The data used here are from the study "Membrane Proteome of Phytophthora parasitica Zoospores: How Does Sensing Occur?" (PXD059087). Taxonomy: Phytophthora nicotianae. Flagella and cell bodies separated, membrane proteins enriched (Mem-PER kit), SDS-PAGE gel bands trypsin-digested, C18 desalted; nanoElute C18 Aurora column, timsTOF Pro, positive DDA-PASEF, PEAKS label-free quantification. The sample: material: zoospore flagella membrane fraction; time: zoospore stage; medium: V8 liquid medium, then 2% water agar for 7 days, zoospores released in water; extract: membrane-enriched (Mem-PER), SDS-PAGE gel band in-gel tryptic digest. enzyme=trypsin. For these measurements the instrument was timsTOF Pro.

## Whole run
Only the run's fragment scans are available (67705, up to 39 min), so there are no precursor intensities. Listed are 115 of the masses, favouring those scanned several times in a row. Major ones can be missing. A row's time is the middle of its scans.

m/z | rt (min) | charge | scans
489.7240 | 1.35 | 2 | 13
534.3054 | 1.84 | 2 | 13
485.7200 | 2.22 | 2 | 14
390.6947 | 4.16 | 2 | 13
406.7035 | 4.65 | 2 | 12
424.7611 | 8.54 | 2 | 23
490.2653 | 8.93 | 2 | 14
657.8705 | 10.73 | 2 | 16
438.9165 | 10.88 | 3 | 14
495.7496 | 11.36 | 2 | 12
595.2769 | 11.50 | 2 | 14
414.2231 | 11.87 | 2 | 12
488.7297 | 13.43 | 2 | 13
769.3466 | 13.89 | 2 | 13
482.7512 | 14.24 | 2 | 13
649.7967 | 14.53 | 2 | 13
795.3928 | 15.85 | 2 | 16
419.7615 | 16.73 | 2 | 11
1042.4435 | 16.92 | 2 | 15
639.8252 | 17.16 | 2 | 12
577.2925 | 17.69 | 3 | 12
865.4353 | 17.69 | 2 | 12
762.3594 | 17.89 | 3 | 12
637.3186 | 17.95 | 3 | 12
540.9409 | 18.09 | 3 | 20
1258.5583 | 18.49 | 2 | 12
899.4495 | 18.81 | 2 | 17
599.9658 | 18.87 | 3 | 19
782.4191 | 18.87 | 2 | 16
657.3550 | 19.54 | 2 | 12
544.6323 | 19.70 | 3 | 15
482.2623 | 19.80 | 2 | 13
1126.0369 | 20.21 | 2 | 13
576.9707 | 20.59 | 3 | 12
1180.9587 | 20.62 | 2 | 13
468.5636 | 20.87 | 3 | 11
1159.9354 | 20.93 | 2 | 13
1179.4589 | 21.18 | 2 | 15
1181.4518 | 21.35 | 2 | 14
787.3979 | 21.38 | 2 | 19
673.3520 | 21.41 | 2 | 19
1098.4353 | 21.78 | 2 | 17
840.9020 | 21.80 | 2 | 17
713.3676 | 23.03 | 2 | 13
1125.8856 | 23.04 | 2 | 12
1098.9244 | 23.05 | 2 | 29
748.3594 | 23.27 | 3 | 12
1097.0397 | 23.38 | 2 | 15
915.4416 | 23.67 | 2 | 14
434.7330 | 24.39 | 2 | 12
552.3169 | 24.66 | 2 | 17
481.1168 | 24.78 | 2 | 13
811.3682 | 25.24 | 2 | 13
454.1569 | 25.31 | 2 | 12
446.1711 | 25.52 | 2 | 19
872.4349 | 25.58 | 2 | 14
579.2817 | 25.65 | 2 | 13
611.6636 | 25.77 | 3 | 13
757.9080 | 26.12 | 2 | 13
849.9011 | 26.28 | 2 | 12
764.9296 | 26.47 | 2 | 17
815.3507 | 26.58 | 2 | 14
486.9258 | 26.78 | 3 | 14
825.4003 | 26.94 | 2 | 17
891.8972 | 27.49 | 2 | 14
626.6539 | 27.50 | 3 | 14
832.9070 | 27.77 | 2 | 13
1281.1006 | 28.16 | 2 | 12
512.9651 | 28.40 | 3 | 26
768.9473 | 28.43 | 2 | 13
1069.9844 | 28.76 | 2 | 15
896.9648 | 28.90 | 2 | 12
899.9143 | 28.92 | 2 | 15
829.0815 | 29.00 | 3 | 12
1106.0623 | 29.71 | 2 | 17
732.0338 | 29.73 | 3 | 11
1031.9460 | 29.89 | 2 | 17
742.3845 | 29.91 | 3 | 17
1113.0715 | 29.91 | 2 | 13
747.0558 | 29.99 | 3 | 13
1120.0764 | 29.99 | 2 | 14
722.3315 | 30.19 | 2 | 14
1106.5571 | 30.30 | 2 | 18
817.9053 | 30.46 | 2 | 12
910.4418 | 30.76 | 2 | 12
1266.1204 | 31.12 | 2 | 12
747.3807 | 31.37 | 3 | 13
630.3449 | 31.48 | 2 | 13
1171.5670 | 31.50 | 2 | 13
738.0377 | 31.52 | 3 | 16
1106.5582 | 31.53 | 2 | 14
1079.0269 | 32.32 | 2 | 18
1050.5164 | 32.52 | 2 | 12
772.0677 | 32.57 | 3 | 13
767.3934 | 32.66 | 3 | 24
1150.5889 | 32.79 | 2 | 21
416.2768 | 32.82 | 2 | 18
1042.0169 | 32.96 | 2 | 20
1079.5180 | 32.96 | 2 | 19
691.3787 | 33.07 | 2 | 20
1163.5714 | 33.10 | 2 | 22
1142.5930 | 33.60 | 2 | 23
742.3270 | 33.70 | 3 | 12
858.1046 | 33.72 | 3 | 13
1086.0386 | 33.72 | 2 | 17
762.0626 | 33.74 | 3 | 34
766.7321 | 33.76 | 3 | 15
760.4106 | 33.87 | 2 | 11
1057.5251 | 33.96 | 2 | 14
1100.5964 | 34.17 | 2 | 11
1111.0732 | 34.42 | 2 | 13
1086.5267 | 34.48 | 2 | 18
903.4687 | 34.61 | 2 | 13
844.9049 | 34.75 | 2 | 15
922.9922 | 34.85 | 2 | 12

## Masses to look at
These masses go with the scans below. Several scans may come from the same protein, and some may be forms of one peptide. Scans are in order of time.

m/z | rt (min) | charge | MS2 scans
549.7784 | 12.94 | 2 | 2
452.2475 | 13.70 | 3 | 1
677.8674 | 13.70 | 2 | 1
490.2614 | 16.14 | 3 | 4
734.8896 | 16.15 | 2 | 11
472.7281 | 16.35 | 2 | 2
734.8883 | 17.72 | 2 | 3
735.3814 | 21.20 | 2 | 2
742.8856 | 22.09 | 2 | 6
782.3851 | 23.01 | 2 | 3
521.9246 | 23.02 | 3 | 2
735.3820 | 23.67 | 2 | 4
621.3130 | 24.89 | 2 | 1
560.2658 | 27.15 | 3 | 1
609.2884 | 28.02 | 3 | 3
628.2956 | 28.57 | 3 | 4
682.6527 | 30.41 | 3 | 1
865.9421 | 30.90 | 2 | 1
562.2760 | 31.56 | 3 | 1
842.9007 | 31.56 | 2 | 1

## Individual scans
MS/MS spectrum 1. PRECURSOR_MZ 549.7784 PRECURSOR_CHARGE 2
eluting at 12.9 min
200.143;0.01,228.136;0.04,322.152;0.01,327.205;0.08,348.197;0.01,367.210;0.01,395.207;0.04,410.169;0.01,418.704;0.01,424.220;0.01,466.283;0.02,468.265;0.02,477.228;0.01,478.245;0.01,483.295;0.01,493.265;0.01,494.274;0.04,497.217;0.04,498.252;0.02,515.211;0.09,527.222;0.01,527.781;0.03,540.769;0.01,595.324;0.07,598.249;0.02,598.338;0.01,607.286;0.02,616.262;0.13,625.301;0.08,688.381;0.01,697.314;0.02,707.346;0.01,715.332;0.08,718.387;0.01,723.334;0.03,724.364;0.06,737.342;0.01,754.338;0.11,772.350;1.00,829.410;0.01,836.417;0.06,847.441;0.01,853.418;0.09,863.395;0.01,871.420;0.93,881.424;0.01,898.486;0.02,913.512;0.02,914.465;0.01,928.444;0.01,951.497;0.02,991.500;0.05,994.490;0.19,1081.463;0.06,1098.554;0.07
Peaks accounted for: {"515.211": "y4", "616.262": "y5", "715.332": "y6", "772.350": "y7", "871.420": "y8", "228.136": "b2", "327.205": "b3", "483.295": "b5", "951.497": "b9", "598.249": "y5-H2O", "697.314": "y6-H2O", "754.338": "y7-H2O", "853.418": "y8-H2O", "200.143": "a2", "540.769": "precursor-H2O 2+", "1098.554": "precursor", "395.207": "GVTH internal"}
Peptide call: NLVGVTHTEE
Reliability: 99%

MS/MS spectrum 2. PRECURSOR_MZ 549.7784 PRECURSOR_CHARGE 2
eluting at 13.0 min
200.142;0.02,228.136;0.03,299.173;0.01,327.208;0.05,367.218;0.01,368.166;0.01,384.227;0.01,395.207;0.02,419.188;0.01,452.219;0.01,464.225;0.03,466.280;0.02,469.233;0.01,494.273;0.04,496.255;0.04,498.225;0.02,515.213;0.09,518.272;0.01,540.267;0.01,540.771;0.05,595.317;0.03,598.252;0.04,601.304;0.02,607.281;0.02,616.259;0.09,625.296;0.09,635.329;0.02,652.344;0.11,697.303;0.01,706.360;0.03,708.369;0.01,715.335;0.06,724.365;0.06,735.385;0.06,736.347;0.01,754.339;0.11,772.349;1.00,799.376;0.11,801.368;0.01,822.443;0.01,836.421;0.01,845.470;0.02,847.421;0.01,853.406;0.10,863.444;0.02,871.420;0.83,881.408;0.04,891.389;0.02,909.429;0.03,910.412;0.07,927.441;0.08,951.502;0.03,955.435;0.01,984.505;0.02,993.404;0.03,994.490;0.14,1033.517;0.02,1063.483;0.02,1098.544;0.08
The same precursor as scan 1 and at about the same time. Recurring here: scan 1's b2, b3, b9, y4, y5, y6, y7 and y8.
Peaks accounted for: {"515.213": "y4", "616.259": "y5", "715.335": "y6", "772.349": "y7", "871.420": "y8", "984.505": "y9", "228.136": "b2", "327.208": "b3", "384.227": "b4", "822.443": "b8", "951.502": "b9", "598.252": "y5-H2O", "697.303": "y6-H2O", "754.339": "y7-H2O", "853.406": "y8-H2O", "200.142": "a2", "540.771": "precursor-H2O 2+", "1098.544": "precursor", "395.207": "GVTH internal"}
Peptide call: NLVGVTHTEE
Reliability: 99%

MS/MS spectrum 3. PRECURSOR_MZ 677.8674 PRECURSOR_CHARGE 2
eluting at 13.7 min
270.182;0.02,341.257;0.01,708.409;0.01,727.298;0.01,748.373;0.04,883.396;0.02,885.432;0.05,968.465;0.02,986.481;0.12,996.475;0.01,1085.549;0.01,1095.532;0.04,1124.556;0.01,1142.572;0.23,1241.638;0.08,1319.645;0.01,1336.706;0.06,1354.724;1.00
Peaks accounted for: {"748.373": "y6", "885.432": "y7", "986.481": "y8", "1085.549": "y9", "1142.572": "y10", "1241.638": "y11", "270.182": "b3", "708.409": "b7", "1095.532": "b10", "968.465": "y8-H2O", "1124.556": "y10-H2O", "1354.724": "precursor"}
Peptide call: LVGVTHTEEELK
Reliability: 99%

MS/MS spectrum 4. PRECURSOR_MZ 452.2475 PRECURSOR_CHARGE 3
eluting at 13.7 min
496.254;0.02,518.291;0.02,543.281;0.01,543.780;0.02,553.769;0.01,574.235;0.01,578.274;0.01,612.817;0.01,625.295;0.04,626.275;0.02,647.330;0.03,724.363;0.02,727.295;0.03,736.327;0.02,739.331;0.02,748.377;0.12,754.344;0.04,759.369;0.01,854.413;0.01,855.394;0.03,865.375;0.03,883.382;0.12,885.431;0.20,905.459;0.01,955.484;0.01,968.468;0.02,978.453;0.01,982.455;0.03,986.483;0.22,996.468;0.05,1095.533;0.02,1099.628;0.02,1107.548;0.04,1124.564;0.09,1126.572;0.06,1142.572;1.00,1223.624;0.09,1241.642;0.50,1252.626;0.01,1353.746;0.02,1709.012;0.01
The same neutral mass as scan 3, in a different charge state and at about the same time. Shared peaks include scan 3's b10, y6, y7, y8, y10 and y11.
Peaks accounted for: {"518.291": "y4", "647.330": "y5", "748.377": "y6", "885.431": "y7", "986.483": "y8", "543.281": "y9 2+", "1142.572": "y10", "1241.642": "y11", "1095.533": "b10", "968.468": "y8-H2O", "1124.564": "y10-H2O", "1223.624": "y11-H2O", "612.817": "y11-NH3 2+"}
Peptide call: LVGVTHTEEELK
Reliability: 99%

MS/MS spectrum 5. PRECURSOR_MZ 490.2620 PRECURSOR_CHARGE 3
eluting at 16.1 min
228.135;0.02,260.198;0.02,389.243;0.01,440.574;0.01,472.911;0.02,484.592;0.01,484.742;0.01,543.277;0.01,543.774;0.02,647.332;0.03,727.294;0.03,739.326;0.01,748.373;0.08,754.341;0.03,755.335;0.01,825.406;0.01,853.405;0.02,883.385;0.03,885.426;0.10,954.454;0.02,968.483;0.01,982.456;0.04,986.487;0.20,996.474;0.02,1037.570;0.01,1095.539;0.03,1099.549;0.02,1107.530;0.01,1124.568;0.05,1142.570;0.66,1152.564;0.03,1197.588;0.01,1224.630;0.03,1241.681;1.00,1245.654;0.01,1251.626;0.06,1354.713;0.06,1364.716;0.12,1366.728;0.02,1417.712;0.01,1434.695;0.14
Relative to scan 4, this peptide measures about 114.04 Da heavier. The peaks in common include that scan's y5, y6, y7, y8, y9 2+ and y10.
Peaks accounted for: {"260.198": "y2", "389.243": "y3", "647.332": "y5", "748.373": "y6", "885.426": "y7", "986.487": "y8", "543.277": "y9 2+", "1142.570": "y10", "1354.713": "y12", "228.135": "b2", "968.483": "y8-H2O", "484.742": "y8-H2O 2+", "1124.568": "y10-H2O", "1224.630": "y11-NH3", "484.592": "precursor-NH3 3+"}
Peptide call: NLVGVTHTEEELK
Reliability: 99%

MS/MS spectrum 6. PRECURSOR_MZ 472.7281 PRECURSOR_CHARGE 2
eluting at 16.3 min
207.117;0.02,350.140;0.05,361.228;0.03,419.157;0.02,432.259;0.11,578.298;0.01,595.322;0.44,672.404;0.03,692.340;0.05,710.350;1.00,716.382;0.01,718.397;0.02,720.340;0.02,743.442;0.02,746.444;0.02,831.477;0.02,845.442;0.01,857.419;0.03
Peaks accounted for: {"432.259": "y4", "595.322": "y5", "710.350": "y6", "857.419": "y7", "350.140": "b3", "578.298": "y5-NH3", "692.340": "y6-H2O"}
Peptide call: SFDYASVR
Reliability: 99%

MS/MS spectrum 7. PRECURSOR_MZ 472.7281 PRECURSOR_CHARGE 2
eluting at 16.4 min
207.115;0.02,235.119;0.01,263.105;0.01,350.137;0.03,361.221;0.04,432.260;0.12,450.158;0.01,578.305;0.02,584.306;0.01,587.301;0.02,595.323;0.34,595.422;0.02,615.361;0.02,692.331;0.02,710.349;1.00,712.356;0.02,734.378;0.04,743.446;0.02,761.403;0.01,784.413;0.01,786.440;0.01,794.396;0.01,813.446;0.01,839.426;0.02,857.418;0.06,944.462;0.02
The same precursor as scan 6 and at about the same time. The peaks in common include that scan's b3, y4, y5, y6 and y7.
Peaks accounted for: {"361.221": "y3", "432.260": "y4", "595.323": "y5", "710.349": "y6", "857.418": "y7", "350.137": "b3", "207.115": "a2", "263.105": "FD internal"}
Peptide call: SFDYASVR
Reliability: 99%

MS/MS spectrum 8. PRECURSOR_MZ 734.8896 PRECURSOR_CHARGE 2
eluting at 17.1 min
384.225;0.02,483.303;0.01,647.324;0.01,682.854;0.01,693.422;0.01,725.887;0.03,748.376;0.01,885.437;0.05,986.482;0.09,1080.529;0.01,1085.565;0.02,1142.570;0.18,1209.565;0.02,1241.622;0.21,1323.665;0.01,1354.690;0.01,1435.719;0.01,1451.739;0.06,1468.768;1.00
The same neutral mass as scan 5, at another charge. The peaks in common include scan 5's y5, y6, y7, y8 and y10.
Peaks accounted for: {"647.324": "y5", "748.376": "y6", "885.437": "y7", "986.482": "y8", "1085.565": "y9", "1142.570": "y10", "1241.622": "y11", "384.225": "b4", "1080.529": "b10", "1209.565": "b11", "725.887": "precursor-H2O 2+", "1468.768": "precursor"}
Peptide call: NLVGVTHTEEELK
Reliability: 99%

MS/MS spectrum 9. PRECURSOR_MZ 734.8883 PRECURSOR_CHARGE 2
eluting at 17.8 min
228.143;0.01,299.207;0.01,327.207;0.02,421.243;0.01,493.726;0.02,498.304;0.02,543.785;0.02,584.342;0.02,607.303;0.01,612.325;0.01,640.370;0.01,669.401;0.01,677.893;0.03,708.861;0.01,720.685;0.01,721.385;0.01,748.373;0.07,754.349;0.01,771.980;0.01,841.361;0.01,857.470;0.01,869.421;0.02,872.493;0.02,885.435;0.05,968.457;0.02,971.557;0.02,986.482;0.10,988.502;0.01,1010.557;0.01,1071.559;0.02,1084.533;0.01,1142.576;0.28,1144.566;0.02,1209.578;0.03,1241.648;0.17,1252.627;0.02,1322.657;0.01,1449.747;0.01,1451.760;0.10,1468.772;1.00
Same neutral mass as scan 5, in a different charge state, but 2 min later. The peaks in common include scan 5's y6, y7, y8 and y10.
Peaks accounted for: {"748.373": "y6", "885.435": "y7", "986.482": "y8", "1142.576": "y10", "1241.648": "y11", "327.207": "b3", "584.342": "b6", "1209.578": "b11", "1322.657": "b12", "968.457": "y8-H2O", "612.325": "y11-H2O 2+", "299.207": "a3", "1468.772": "precursor"}
Peptide call: NLVGVTHTEEELK
Reliability: 99%

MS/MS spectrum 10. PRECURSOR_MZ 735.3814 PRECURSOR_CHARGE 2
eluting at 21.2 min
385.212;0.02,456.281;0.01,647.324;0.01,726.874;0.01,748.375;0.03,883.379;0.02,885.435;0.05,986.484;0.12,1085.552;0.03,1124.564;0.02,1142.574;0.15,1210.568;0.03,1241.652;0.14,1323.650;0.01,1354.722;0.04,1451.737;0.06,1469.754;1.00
Against scan 8, this peptide measures about 0.98 Da heavier. Recurring here: scan 8's y5, y6, y7, y8, y9 and y10. Shifted by that mass: that scan's b4 to 385.212, b11 to 1210.568.
Peaks accounted for: {"647.324": "y5", "748.375": "y6", "885.435": "y7", "986.484": "y8", "1085.552": "y9", "1142.574": "y10", "1241.652": "y11", "1354.722": "y12", "385.212": "b4", "1210.568": "b11", "1323.650": "b12", "1124.564": "y10-H2O", "726.874": "precursor-NH3 2+", "1469.754": "precursor"}
Peptide call: N[Deamidated]LVGVTHTEEELK
Reliability: 98%

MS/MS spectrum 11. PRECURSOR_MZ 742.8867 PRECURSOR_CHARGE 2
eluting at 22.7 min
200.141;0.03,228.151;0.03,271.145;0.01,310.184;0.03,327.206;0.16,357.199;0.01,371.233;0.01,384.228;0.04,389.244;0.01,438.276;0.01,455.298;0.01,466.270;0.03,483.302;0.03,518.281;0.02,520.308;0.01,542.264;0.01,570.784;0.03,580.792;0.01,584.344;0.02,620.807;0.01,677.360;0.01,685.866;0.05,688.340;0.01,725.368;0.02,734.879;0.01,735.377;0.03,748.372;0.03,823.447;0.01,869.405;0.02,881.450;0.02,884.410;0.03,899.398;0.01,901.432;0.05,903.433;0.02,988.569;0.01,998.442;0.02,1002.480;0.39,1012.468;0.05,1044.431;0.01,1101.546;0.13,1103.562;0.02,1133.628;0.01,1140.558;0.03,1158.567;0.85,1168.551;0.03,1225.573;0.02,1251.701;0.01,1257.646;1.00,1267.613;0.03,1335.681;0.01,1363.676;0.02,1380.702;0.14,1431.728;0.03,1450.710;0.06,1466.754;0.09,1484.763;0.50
Compared with scan 8, the neutral mass is about 15.99 Da heavier. Recurring here: that scan's b4 and y6. Shifted by that mass: scan 8's b11 to 1225.573, y7 to 901.432, y8 to 1002.480, y9 to 1101.546, y10 to 1158.567.
Peaks accounted for: {"389.244": "y3", "518.281": "y4", "748.372": "y6", "901.432": "y7", "1002.480": "y8", "1101.546": "y9", "1158.567": "y10", "1257.646": "y11", "685.866": "y12 2+", "327.206": "b3", "384.228": "b4", "483.302": "b5", "584.344": "b6", "1225.573": "b11", "371.233": "y3-H2O", "884.410": "y7-NH3", "542.264": "y9-H2O 2+", "1140.558": "y10-H2O", "570.784": "y10-H2O 2+", "620.807": "y11-NH3 2+", "677.360": "y12-NH3 2+", "310.184": "b3-NH3", "466.270": "b5-NH3", "200.141": "a2", "455.298": "a5", "1484.763": "precursor"}
Peptide call: NLVGVTH[Oxidation]TEEELK
Reliability: 90%

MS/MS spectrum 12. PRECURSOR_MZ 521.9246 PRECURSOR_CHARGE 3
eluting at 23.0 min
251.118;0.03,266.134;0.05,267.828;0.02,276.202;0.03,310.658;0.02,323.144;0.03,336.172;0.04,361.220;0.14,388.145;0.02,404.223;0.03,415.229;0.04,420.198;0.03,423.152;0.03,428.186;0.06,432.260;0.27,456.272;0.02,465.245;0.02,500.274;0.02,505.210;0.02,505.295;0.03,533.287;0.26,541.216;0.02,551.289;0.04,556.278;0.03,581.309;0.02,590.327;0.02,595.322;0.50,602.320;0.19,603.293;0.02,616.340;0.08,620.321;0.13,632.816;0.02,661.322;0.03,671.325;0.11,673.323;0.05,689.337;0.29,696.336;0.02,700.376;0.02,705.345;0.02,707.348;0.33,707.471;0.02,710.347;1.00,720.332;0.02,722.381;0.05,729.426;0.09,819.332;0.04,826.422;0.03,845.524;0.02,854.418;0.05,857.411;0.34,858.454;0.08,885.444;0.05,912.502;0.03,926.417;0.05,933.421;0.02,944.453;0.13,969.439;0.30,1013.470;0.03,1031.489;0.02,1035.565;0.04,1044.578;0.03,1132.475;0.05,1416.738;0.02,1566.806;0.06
Compared with scan 6, this peptide measures about 619.31 Da heavier. Recurring here: that scan's y4, y5, y6 and y7. Moved by the same mass: scan 6's b3 to 969.439 (b9 here).
Peaks accounted for: {"361.220": "y3", "432.260": "y4", "595.322": "y5", "710.347": "y6", "857.411": "y7", "944.453": "y8", "1031.489": "y9", "323.144": "b3", "420.198": "b4", "533.287": "b5", "620.321": "b6", "310.658": "b6 2+", "707.348": "b7", "854.418": "b8", "969.439": "b9", "415.229": "y4-NH3", "1013.470": "y9-H2O", "705.345": "y13-NH3 2+", "603.293": "b6-NH3", "689.337": "b7-H2O", "826.422": "a8"}
Peptide call: HQGPLSSFDYASVR
Reliability: 99%

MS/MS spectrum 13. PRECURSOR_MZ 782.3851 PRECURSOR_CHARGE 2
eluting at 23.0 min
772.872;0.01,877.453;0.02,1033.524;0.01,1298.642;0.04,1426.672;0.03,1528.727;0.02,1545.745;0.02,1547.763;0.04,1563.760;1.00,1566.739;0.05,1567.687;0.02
Peaks accounted for: {"1298.642": "y12", "1426.672": "y13", "1563.760": "precursor"}
Peptide call: HQGPLSSFDYASVR
Reliability: 60%

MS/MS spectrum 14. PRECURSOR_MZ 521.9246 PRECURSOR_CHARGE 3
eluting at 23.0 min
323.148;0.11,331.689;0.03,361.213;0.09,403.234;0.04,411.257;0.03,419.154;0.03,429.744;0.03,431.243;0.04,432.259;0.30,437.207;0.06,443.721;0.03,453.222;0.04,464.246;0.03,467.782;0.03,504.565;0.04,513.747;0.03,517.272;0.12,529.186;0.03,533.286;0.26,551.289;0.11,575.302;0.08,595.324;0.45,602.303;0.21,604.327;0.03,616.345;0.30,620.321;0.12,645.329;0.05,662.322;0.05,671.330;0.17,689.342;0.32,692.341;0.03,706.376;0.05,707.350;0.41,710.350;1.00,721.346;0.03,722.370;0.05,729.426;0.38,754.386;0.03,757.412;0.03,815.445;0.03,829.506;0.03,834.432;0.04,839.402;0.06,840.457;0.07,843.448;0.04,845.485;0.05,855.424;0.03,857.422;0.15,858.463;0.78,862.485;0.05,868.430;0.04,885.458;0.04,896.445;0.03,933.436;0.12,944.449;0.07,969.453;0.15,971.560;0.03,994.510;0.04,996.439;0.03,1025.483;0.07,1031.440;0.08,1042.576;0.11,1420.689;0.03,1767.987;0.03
Same precursor as scan 12 and at about the same time. Shared peaks include that scan's b6, b7, b9, y4, y5, y6, y7 and y8.
Peaks accounted for: {"432.259": "y4", "595.324": "y5", "710.350": "y6", "857.422": "y7", "944.449": "y8", "323.148": "b3", "533.286": "b5", "620.321": "b6", "707.350": "b7", "969.453": "b9", "692.341": "y6-H2O", "839.402": "y7-H2O", "602.303": "b6-H2O", "689.342": "b7-H2O"}
Peptide call: HQGPLSSFDYASVR
Reliability: 99%

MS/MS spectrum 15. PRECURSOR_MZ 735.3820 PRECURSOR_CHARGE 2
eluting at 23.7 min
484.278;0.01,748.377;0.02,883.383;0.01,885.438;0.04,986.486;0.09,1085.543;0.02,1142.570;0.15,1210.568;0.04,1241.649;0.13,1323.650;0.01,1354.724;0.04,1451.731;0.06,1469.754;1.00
The same precursor as scan 10, but 2 min later. The peaks in common include scan 10's b12, y6, y7, y8, y9, y10, y11 and y12.
Peaks accounted for: {"748.377": "y6", "885.438": "y7", "986.486": "y8", "1085.543": "y9", "1142.570": "y10", "1241.649": "y11", "1354.724": "y12", "484.278": "b5", "1210.568": "b11", "1323.650": "b12", "1469.754": "precursor"}
Peptide call: N[Deamidated]LVGVTHTEEELK
Reliability: 98%

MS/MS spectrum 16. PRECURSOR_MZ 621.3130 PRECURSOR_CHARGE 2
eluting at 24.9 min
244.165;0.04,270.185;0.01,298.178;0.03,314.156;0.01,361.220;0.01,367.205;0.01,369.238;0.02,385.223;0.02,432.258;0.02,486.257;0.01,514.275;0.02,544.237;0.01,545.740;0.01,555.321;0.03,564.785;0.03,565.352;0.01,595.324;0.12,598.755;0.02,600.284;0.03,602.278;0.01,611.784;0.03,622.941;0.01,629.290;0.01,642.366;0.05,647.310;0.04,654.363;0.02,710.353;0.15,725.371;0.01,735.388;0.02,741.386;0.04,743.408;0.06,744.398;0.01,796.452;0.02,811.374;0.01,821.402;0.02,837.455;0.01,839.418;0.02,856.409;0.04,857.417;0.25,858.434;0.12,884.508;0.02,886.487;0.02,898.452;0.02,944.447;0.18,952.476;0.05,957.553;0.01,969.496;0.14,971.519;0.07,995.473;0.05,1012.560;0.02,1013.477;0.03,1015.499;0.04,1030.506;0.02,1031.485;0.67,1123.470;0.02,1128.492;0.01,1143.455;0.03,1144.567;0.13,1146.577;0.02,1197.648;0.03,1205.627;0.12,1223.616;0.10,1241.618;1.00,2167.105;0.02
Against scan 6, this peptide measures about 297.17 Da heavier. The peaks in common include scan 6's y4, y5, y6 and y7. Shifted by that mass: scan 6's b3 to 647.310 (b6 here).
Peaks accounted for: {"361.220": "y3", "432.258": "y4", "595.324": "y5", "710.353": "y6", "857.417": "y7", "944.447": "y8", "1031.485": "y9", "1144.567": "y10", "298.178": "b3", "647.310": "b6", "839.418": "y7-H2O", "1013.477": "y9-H2O", "514.275": "b5-H2O", "629.290": "b6-H2O", "270.185": "a3", "1241.618": "precursor"}
Peptide call: PLSSFDYASVR
Reliability: 99%

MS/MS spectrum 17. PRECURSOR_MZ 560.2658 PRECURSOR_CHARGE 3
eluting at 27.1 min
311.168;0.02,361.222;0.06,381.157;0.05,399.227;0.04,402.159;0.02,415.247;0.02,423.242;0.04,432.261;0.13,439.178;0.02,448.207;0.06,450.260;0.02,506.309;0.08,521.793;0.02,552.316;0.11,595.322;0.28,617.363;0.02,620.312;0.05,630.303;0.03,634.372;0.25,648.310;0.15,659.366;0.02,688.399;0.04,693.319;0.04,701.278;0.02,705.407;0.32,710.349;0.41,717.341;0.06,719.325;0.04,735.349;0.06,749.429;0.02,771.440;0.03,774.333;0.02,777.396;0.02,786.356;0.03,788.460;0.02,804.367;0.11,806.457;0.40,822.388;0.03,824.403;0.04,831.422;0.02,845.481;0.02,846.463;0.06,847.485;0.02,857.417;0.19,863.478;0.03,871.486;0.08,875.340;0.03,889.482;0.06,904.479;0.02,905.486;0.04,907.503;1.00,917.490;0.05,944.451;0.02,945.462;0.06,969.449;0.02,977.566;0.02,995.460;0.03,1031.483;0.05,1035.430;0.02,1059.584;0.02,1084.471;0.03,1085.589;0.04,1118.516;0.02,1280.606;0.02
Relative to scan 12, the neutral mass is about 115.02 Da heavier. Shared peaks include scan 12's y3, y4, y5, y6, y7, y8 and y9. Moved by the same mass: that scan's b5 to 648.310 (b6 here), b6 to 735.349 (b7 here), b7 to 822.388 (b8 here), b8 to 969.449 (b9 here), b9 to 1084.471 (b10 here).
Peaks accounted for: {"361.222": "y3", "432.261": "y4", "595.322": "y5", "710.349": "y6", "857.417": "y7", "944.451": "y8", "1031.483": "y9", "381.157": "b3", "648.310": "b6", "735.349": "b7", "822.388": "b8", "969.449": "b9", "1084.471": "b10", "693.319": "y6-NH3", "630.303": "b6-H2O", "717.341": "b7-H2O", "804.367": "b8-H2O"}
Peptide call: DHQGPLSSFDYASVR
Reliability: 99%

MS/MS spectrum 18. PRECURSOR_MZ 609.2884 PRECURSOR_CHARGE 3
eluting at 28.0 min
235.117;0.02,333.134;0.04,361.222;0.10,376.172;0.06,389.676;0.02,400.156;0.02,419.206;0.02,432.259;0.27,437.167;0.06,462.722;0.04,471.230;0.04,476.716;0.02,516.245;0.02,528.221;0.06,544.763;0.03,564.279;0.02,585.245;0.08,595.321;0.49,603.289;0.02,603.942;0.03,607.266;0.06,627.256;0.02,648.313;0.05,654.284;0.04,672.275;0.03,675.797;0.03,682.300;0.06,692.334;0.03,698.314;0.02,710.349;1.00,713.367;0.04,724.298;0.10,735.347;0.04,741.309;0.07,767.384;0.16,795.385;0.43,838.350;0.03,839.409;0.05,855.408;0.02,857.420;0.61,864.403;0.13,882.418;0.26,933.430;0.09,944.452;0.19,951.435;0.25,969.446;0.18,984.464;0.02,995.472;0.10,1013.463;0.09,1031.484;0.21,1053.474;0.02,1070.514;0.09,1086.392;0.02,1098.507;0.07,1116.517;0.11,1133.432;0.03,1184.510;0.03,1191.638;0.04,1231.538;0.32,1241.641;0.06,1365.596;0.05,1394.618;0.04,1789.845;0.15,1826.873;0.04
Compared with scan 17, this peptide measures about 147.07 Da heavier. Shared peaks include that scan's y3, y4, y5, y6, y7, y8 and y9. Moved by the same mass: that scan's b3 to 528.221 (b4 here), b6 to 795.385 (b7 here), b7 to 882.418 (b8 here), b8 to 969.446 (b9 here), b9 to 1116.517 (b10 here).
Peaks accounted for: {"361.222": "y3", "432.259": "y4", "595.321": "y5", "710.349": "y6", "857.420": "y7", "944.452": "y8", "1031.484": "y9", "516.245": "y9 2+", "528.221": "b4", "585.245": "b5", "682.300": "b6", "795.385": "b7", "882.418": "b8", "969.446": "b9", "1116.517": "b10", "1231.538": "b11", "1394.618": "b12", "692.334": "y6-H2O", "839.409": "y7-H2O", "1013.463": "y9-H2O", "564.279": "y10-NH3 2+", "333.134": "b6-NH3 2+", "389.676": "b7-NH3 2+", "864.403": "b8-H2O", "951.435": "b9-H2O", "476.716": "b9-NH3 2+", "1098.507": "b10-H2O", "607.266": "b11-H2O 2+", "767.384": "a7", "603.289": "precursor-H2O 3+", "437.167": "SSFD internal"}
Peptide call: FDHQGPLSSFDYASVR
Reliability: 99%

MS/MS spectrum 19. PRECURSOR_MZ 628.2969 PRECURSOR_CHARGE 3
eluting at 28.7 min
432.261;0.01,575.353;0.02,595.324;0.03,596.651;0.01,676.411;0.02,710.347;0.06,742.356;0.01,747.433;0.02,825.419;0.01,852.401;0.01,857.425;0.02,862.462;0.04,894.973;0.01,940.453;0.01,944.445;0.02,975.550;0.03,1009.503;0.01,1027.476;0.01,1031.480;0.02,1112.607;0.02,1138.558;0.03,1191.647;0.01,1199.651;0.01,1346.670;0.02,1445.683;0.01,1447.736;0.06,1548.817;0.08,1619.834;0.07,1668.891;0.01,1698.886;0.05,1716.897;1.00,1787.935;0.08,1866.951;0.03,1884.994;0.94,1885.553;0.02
Compared with scan 18, this peptide measures about 57.03 Da heavier. The peaks in common include scan 18's y4, y5, y6, y7, y8 and y9. Shifted by that mass: scan 18's b7 to 852.401 (b8 here).
Peaks accounted for: {"432.261": "y4", "595.324": "y5", "710.347": "y6", "857.425": "y7", "944.445": "y8", "1031.480": "y9", "852.401": "b8"}
Peptide call: GFDHQGPLSSFDYASVR
Reliability: 90%

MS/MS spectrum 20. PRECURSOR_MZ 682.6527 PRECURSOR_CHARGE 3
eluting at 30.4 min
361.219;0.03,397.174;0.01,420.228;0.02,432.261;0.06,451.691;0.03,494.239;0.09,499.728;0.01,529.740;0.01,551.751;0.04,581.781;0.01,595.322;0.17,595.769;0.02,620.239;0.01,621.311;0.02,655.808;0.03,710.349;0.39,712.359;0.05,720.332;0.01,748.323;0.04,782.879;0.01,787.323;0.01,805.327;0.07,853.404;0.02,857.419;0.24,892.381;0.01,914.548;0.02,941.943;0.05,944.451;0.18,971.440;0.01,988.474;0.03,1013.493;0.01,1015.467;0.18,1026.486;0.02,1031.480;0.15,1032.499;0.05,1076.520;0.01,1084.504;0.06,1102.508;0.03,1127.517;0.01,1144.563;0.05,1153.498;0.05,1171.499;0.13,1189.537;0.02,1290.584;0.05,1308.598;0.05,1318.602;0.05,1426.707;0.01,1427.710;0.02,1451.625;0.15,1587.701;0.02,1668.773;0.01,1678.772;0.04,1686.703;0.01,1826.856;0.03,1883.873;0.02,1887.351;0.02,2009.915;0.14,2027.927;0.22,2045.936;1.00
Relative to scan 19, this peptide measures about 163.07 Da heavier. The peaks in common include scan 19's y4, y5, y6, y7, y8 and y9. Moved by the same mass: scan 19's b8 to 1015.467 (b9 here).
Peaks accounted for: {"361.219": "y3", "432.261": "y4", "595.322": "y5", "710.349": "y6", "857.419": "y7", "944.451": "y8", "1031.480": "y9", "1144.563": "y10", "621.311": "y11 2+", "1426.707": "y13", "1678.772": "y15", "941.943": "y17 2+", "620.239": "b5", "805.327": "b7", "451.691": "b8 2+", "1015.467": "b9", "1102.508": "b10", "551.751": "b10 2+", "1189.537": "b11", "1451.625": "b13", "787.323": "b7-H2O", "499.728": "b9-NH3 2+", "1084.504": "b10-H2O", "1171.499": "b11-H2O", "1318.602": "b12-H2O", "2045.936": "precursor"}
Peptide call: YGFDHQGPLSSFDYASVR
Reliability: 99%

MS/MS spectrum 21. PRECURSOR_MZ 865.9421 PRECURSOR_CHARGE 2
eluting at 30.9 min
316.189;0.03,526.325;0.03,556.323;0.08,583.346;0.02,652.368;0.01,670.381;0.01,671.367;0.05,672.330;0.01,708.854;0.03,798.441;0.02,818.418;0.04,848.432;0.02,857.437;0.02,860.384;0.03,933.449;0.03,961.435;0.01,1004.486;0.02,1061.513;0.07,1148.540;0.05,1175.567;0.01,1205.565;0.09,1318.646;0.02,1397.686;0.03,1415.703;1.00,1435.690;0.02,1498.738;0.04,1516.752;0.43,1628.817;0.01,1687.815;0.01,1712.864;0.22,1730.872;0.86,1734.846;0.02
Peaks accounted for: {"556.323": "y5", "818.418": "y7", "933.449": "y8", "1004.486": "y9", "1061.513": "y10", "1148.540": "y11", "1205.565": "y12", "1318.646": "y13", "1415.703": "y14", "1516.752": "y15", "316.189": "b3", "526.325": "b5", "583.346": "b6", "670.381": "b7", "798.441": "b9", "1175.567": "b12", "1397.686": "y14-H2O", "1498.738": "y15-H2O", "652.368": "b7-H2O", "857.437": "precursor-NH3 2+", "1730.872": "precursor"}
Peptide call: TLTPIGSGADFDPNGLR
Reliability: 99%

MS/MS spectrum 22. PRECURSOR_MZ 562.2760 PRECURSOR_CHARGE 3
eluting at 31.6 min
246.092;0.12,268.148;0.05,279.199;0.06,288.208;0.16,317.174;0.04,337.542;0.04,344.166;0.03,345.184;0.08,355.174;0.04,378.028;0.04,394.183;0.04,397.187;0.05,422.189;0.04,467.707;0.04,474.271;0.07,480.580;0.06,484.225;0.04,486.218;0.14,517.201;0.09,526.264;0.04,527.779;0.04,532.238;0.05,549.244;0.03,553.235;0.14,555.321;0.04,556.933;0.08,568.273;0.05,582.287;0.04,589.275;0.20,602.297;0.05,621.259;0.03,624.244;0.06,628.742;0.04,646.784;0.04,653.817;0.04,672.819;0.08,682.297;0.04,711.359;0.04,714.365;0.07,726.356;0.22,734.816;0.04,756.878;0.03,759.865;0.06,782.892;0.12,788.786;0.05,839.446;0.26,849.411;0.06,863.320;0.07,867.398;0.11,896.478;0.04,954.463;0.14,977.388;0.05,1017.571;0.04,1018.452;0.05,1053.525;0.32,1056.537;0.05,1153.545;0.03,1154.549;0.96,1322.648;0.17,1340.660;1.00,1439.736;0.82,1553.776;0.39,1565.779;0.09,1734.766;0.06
Peaks accounted for: {"288.208": "y2", "474.271": "y4", "726.356": "y6", "839.446": "y7", "954.463": "y8", "1053.525": "y9", "1340.660": "y11", "1439.736": "y12", "480.580": "y12 3+", "1553.776": "y13", "246.092": "b2", "1322.648": "y11-H2O", "711.359": "y12-H2O 2+"}
Peptide call: MNVWTVDLHDADLR
Reliability: 99%

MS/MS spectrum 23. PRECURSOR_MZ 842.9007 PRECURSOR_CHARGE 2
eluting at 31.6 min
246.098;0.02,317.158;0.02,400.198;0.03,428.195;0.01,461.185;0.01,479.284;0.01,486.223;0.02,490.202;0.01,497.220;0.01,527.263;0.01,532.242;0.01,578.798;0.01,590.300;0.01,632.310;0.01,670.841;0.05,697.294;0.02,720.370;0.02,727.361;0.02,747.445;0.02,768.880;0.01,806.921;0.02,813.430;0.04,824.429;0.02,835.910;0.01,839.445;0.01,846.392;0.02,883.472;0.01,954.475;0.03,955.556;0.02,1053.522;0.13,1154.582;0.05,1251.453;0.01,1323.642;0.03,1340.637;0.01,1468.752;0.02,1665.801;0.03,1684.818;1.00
Same neutral mass as scan 22, in a different charge state and at about the same time. The peaks in common include scan 22's y7, y8, y9 and y11.
Peaks accounted for: {"839.445": "y7", "954.475": "y8", "1053.522": "y9", "527.263": "y9 2+", "1154.582": "y10", "1340.637": "y11", "670.841": "y11 2+", "720.370": "y12 2+", "846.392": "b7", "1323.642": "y11-NH3", "768.880": "y13-NH3 2+", "317.158": "a3", "1684.818": "precursor", "400.198": "NVW internal"}
Peptide call: MNVWTVDLHDADLR
Reliability: 90%

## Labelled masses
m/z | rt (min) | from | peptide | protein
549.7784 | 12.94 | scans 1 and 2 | NLVGVTHTEE | Cytochrome c1 (A0A0W8CW94)
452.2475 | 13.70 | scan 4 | LVGVTHTEEELK | Cytochrome c1 (A0A0W8CW94)
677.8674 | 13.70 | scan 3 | LVGVTHTEEELK | Cytochrome c1 (A0A0W8CW94)
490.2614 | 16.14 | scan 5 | NLVGVTHTEEELK | Cytochrome c1 (A0A0W8CW94)
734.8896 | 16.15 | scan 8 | NLVGVTHTEEELK | Cytochrome c1 (A0A0W8CW94)
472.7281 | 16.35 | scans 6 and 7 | SFDYASVR | Cytochrome c1 (A0A0W8CW94)
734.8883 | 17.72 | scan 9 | NLVGVTHTEEELK | Cytochrome c1 (A0A0W8CW94)
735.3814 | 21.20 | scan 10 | N[Deamidated]LVGVTHTEEELK | Cytochrome c1 (A0A0W8CW94)
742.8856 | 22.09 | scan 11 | NLVGVTH[Oxidation]TEEELK | Cytochrome c1 (A0A0W8CW94)
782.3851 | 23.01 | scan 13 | HQGPLSSFDYASVR (uncertain) | Cytochrome c1 (A0A0W8CW94), if the peptide is right
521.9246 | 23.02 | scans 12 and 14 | HQGPLSSFDYASVR | Cytochrome c1 (A0A0W8CW94)
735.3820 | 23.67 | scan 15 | N[Deamidated]LVGVTHTEEELK | Cytochrome c1 (A0A0W8CW94)
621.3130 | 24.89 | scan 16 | PLSSFDYASVR | Cytochrome c1 (A0A0W8CW94)
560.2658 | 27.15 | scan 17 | DHQGPLSSFDYASVR | Cytochrome c1 (A0A0W8CW94)
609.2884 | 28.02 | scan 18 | FDHQGPLSSFDYASVR | Cytochrome c1 (A0A0W8CW94)
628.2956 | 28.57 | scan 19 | GFDHQGPLSSFDYASVR | Cytochrome c1 (A0A0W8CW94)
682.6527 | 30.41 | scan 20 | YGFDHQGPLSSFDYASVR | Cytochrome c1 (A0A0W8CW94)
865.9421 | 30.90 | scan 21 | TLTPIGSGADFDPNGLR | PLAC8 family protein (W2I7Y2)
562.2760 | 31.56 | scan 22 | MNVWTVDLHDADLR | PLAC8 family protein (W2I7Y2)
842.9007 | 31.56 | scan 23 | MNVWTVDLHDADLR | PLAC8 family protein (W2I7Y2)

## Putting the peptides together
- Scans 1, 2, 3, 4, 5, 6, 7, 8, 9, 10, 11, 12, 14, 15, 16, 17, 18, 19 and 20: 10 peptides of Cytochrome c1 (AM587_10009228, A0A0W8CW94). These scans cover residues 68-85 and 108-120 of its 297 residues. Scan 13 may belong here too.
- Scans 21, 22 and 23: 2 peptides of PLAC8 family protein (AM587_10011459, W2I7Y2). These scans cover residues 39-69 of its 204 residues.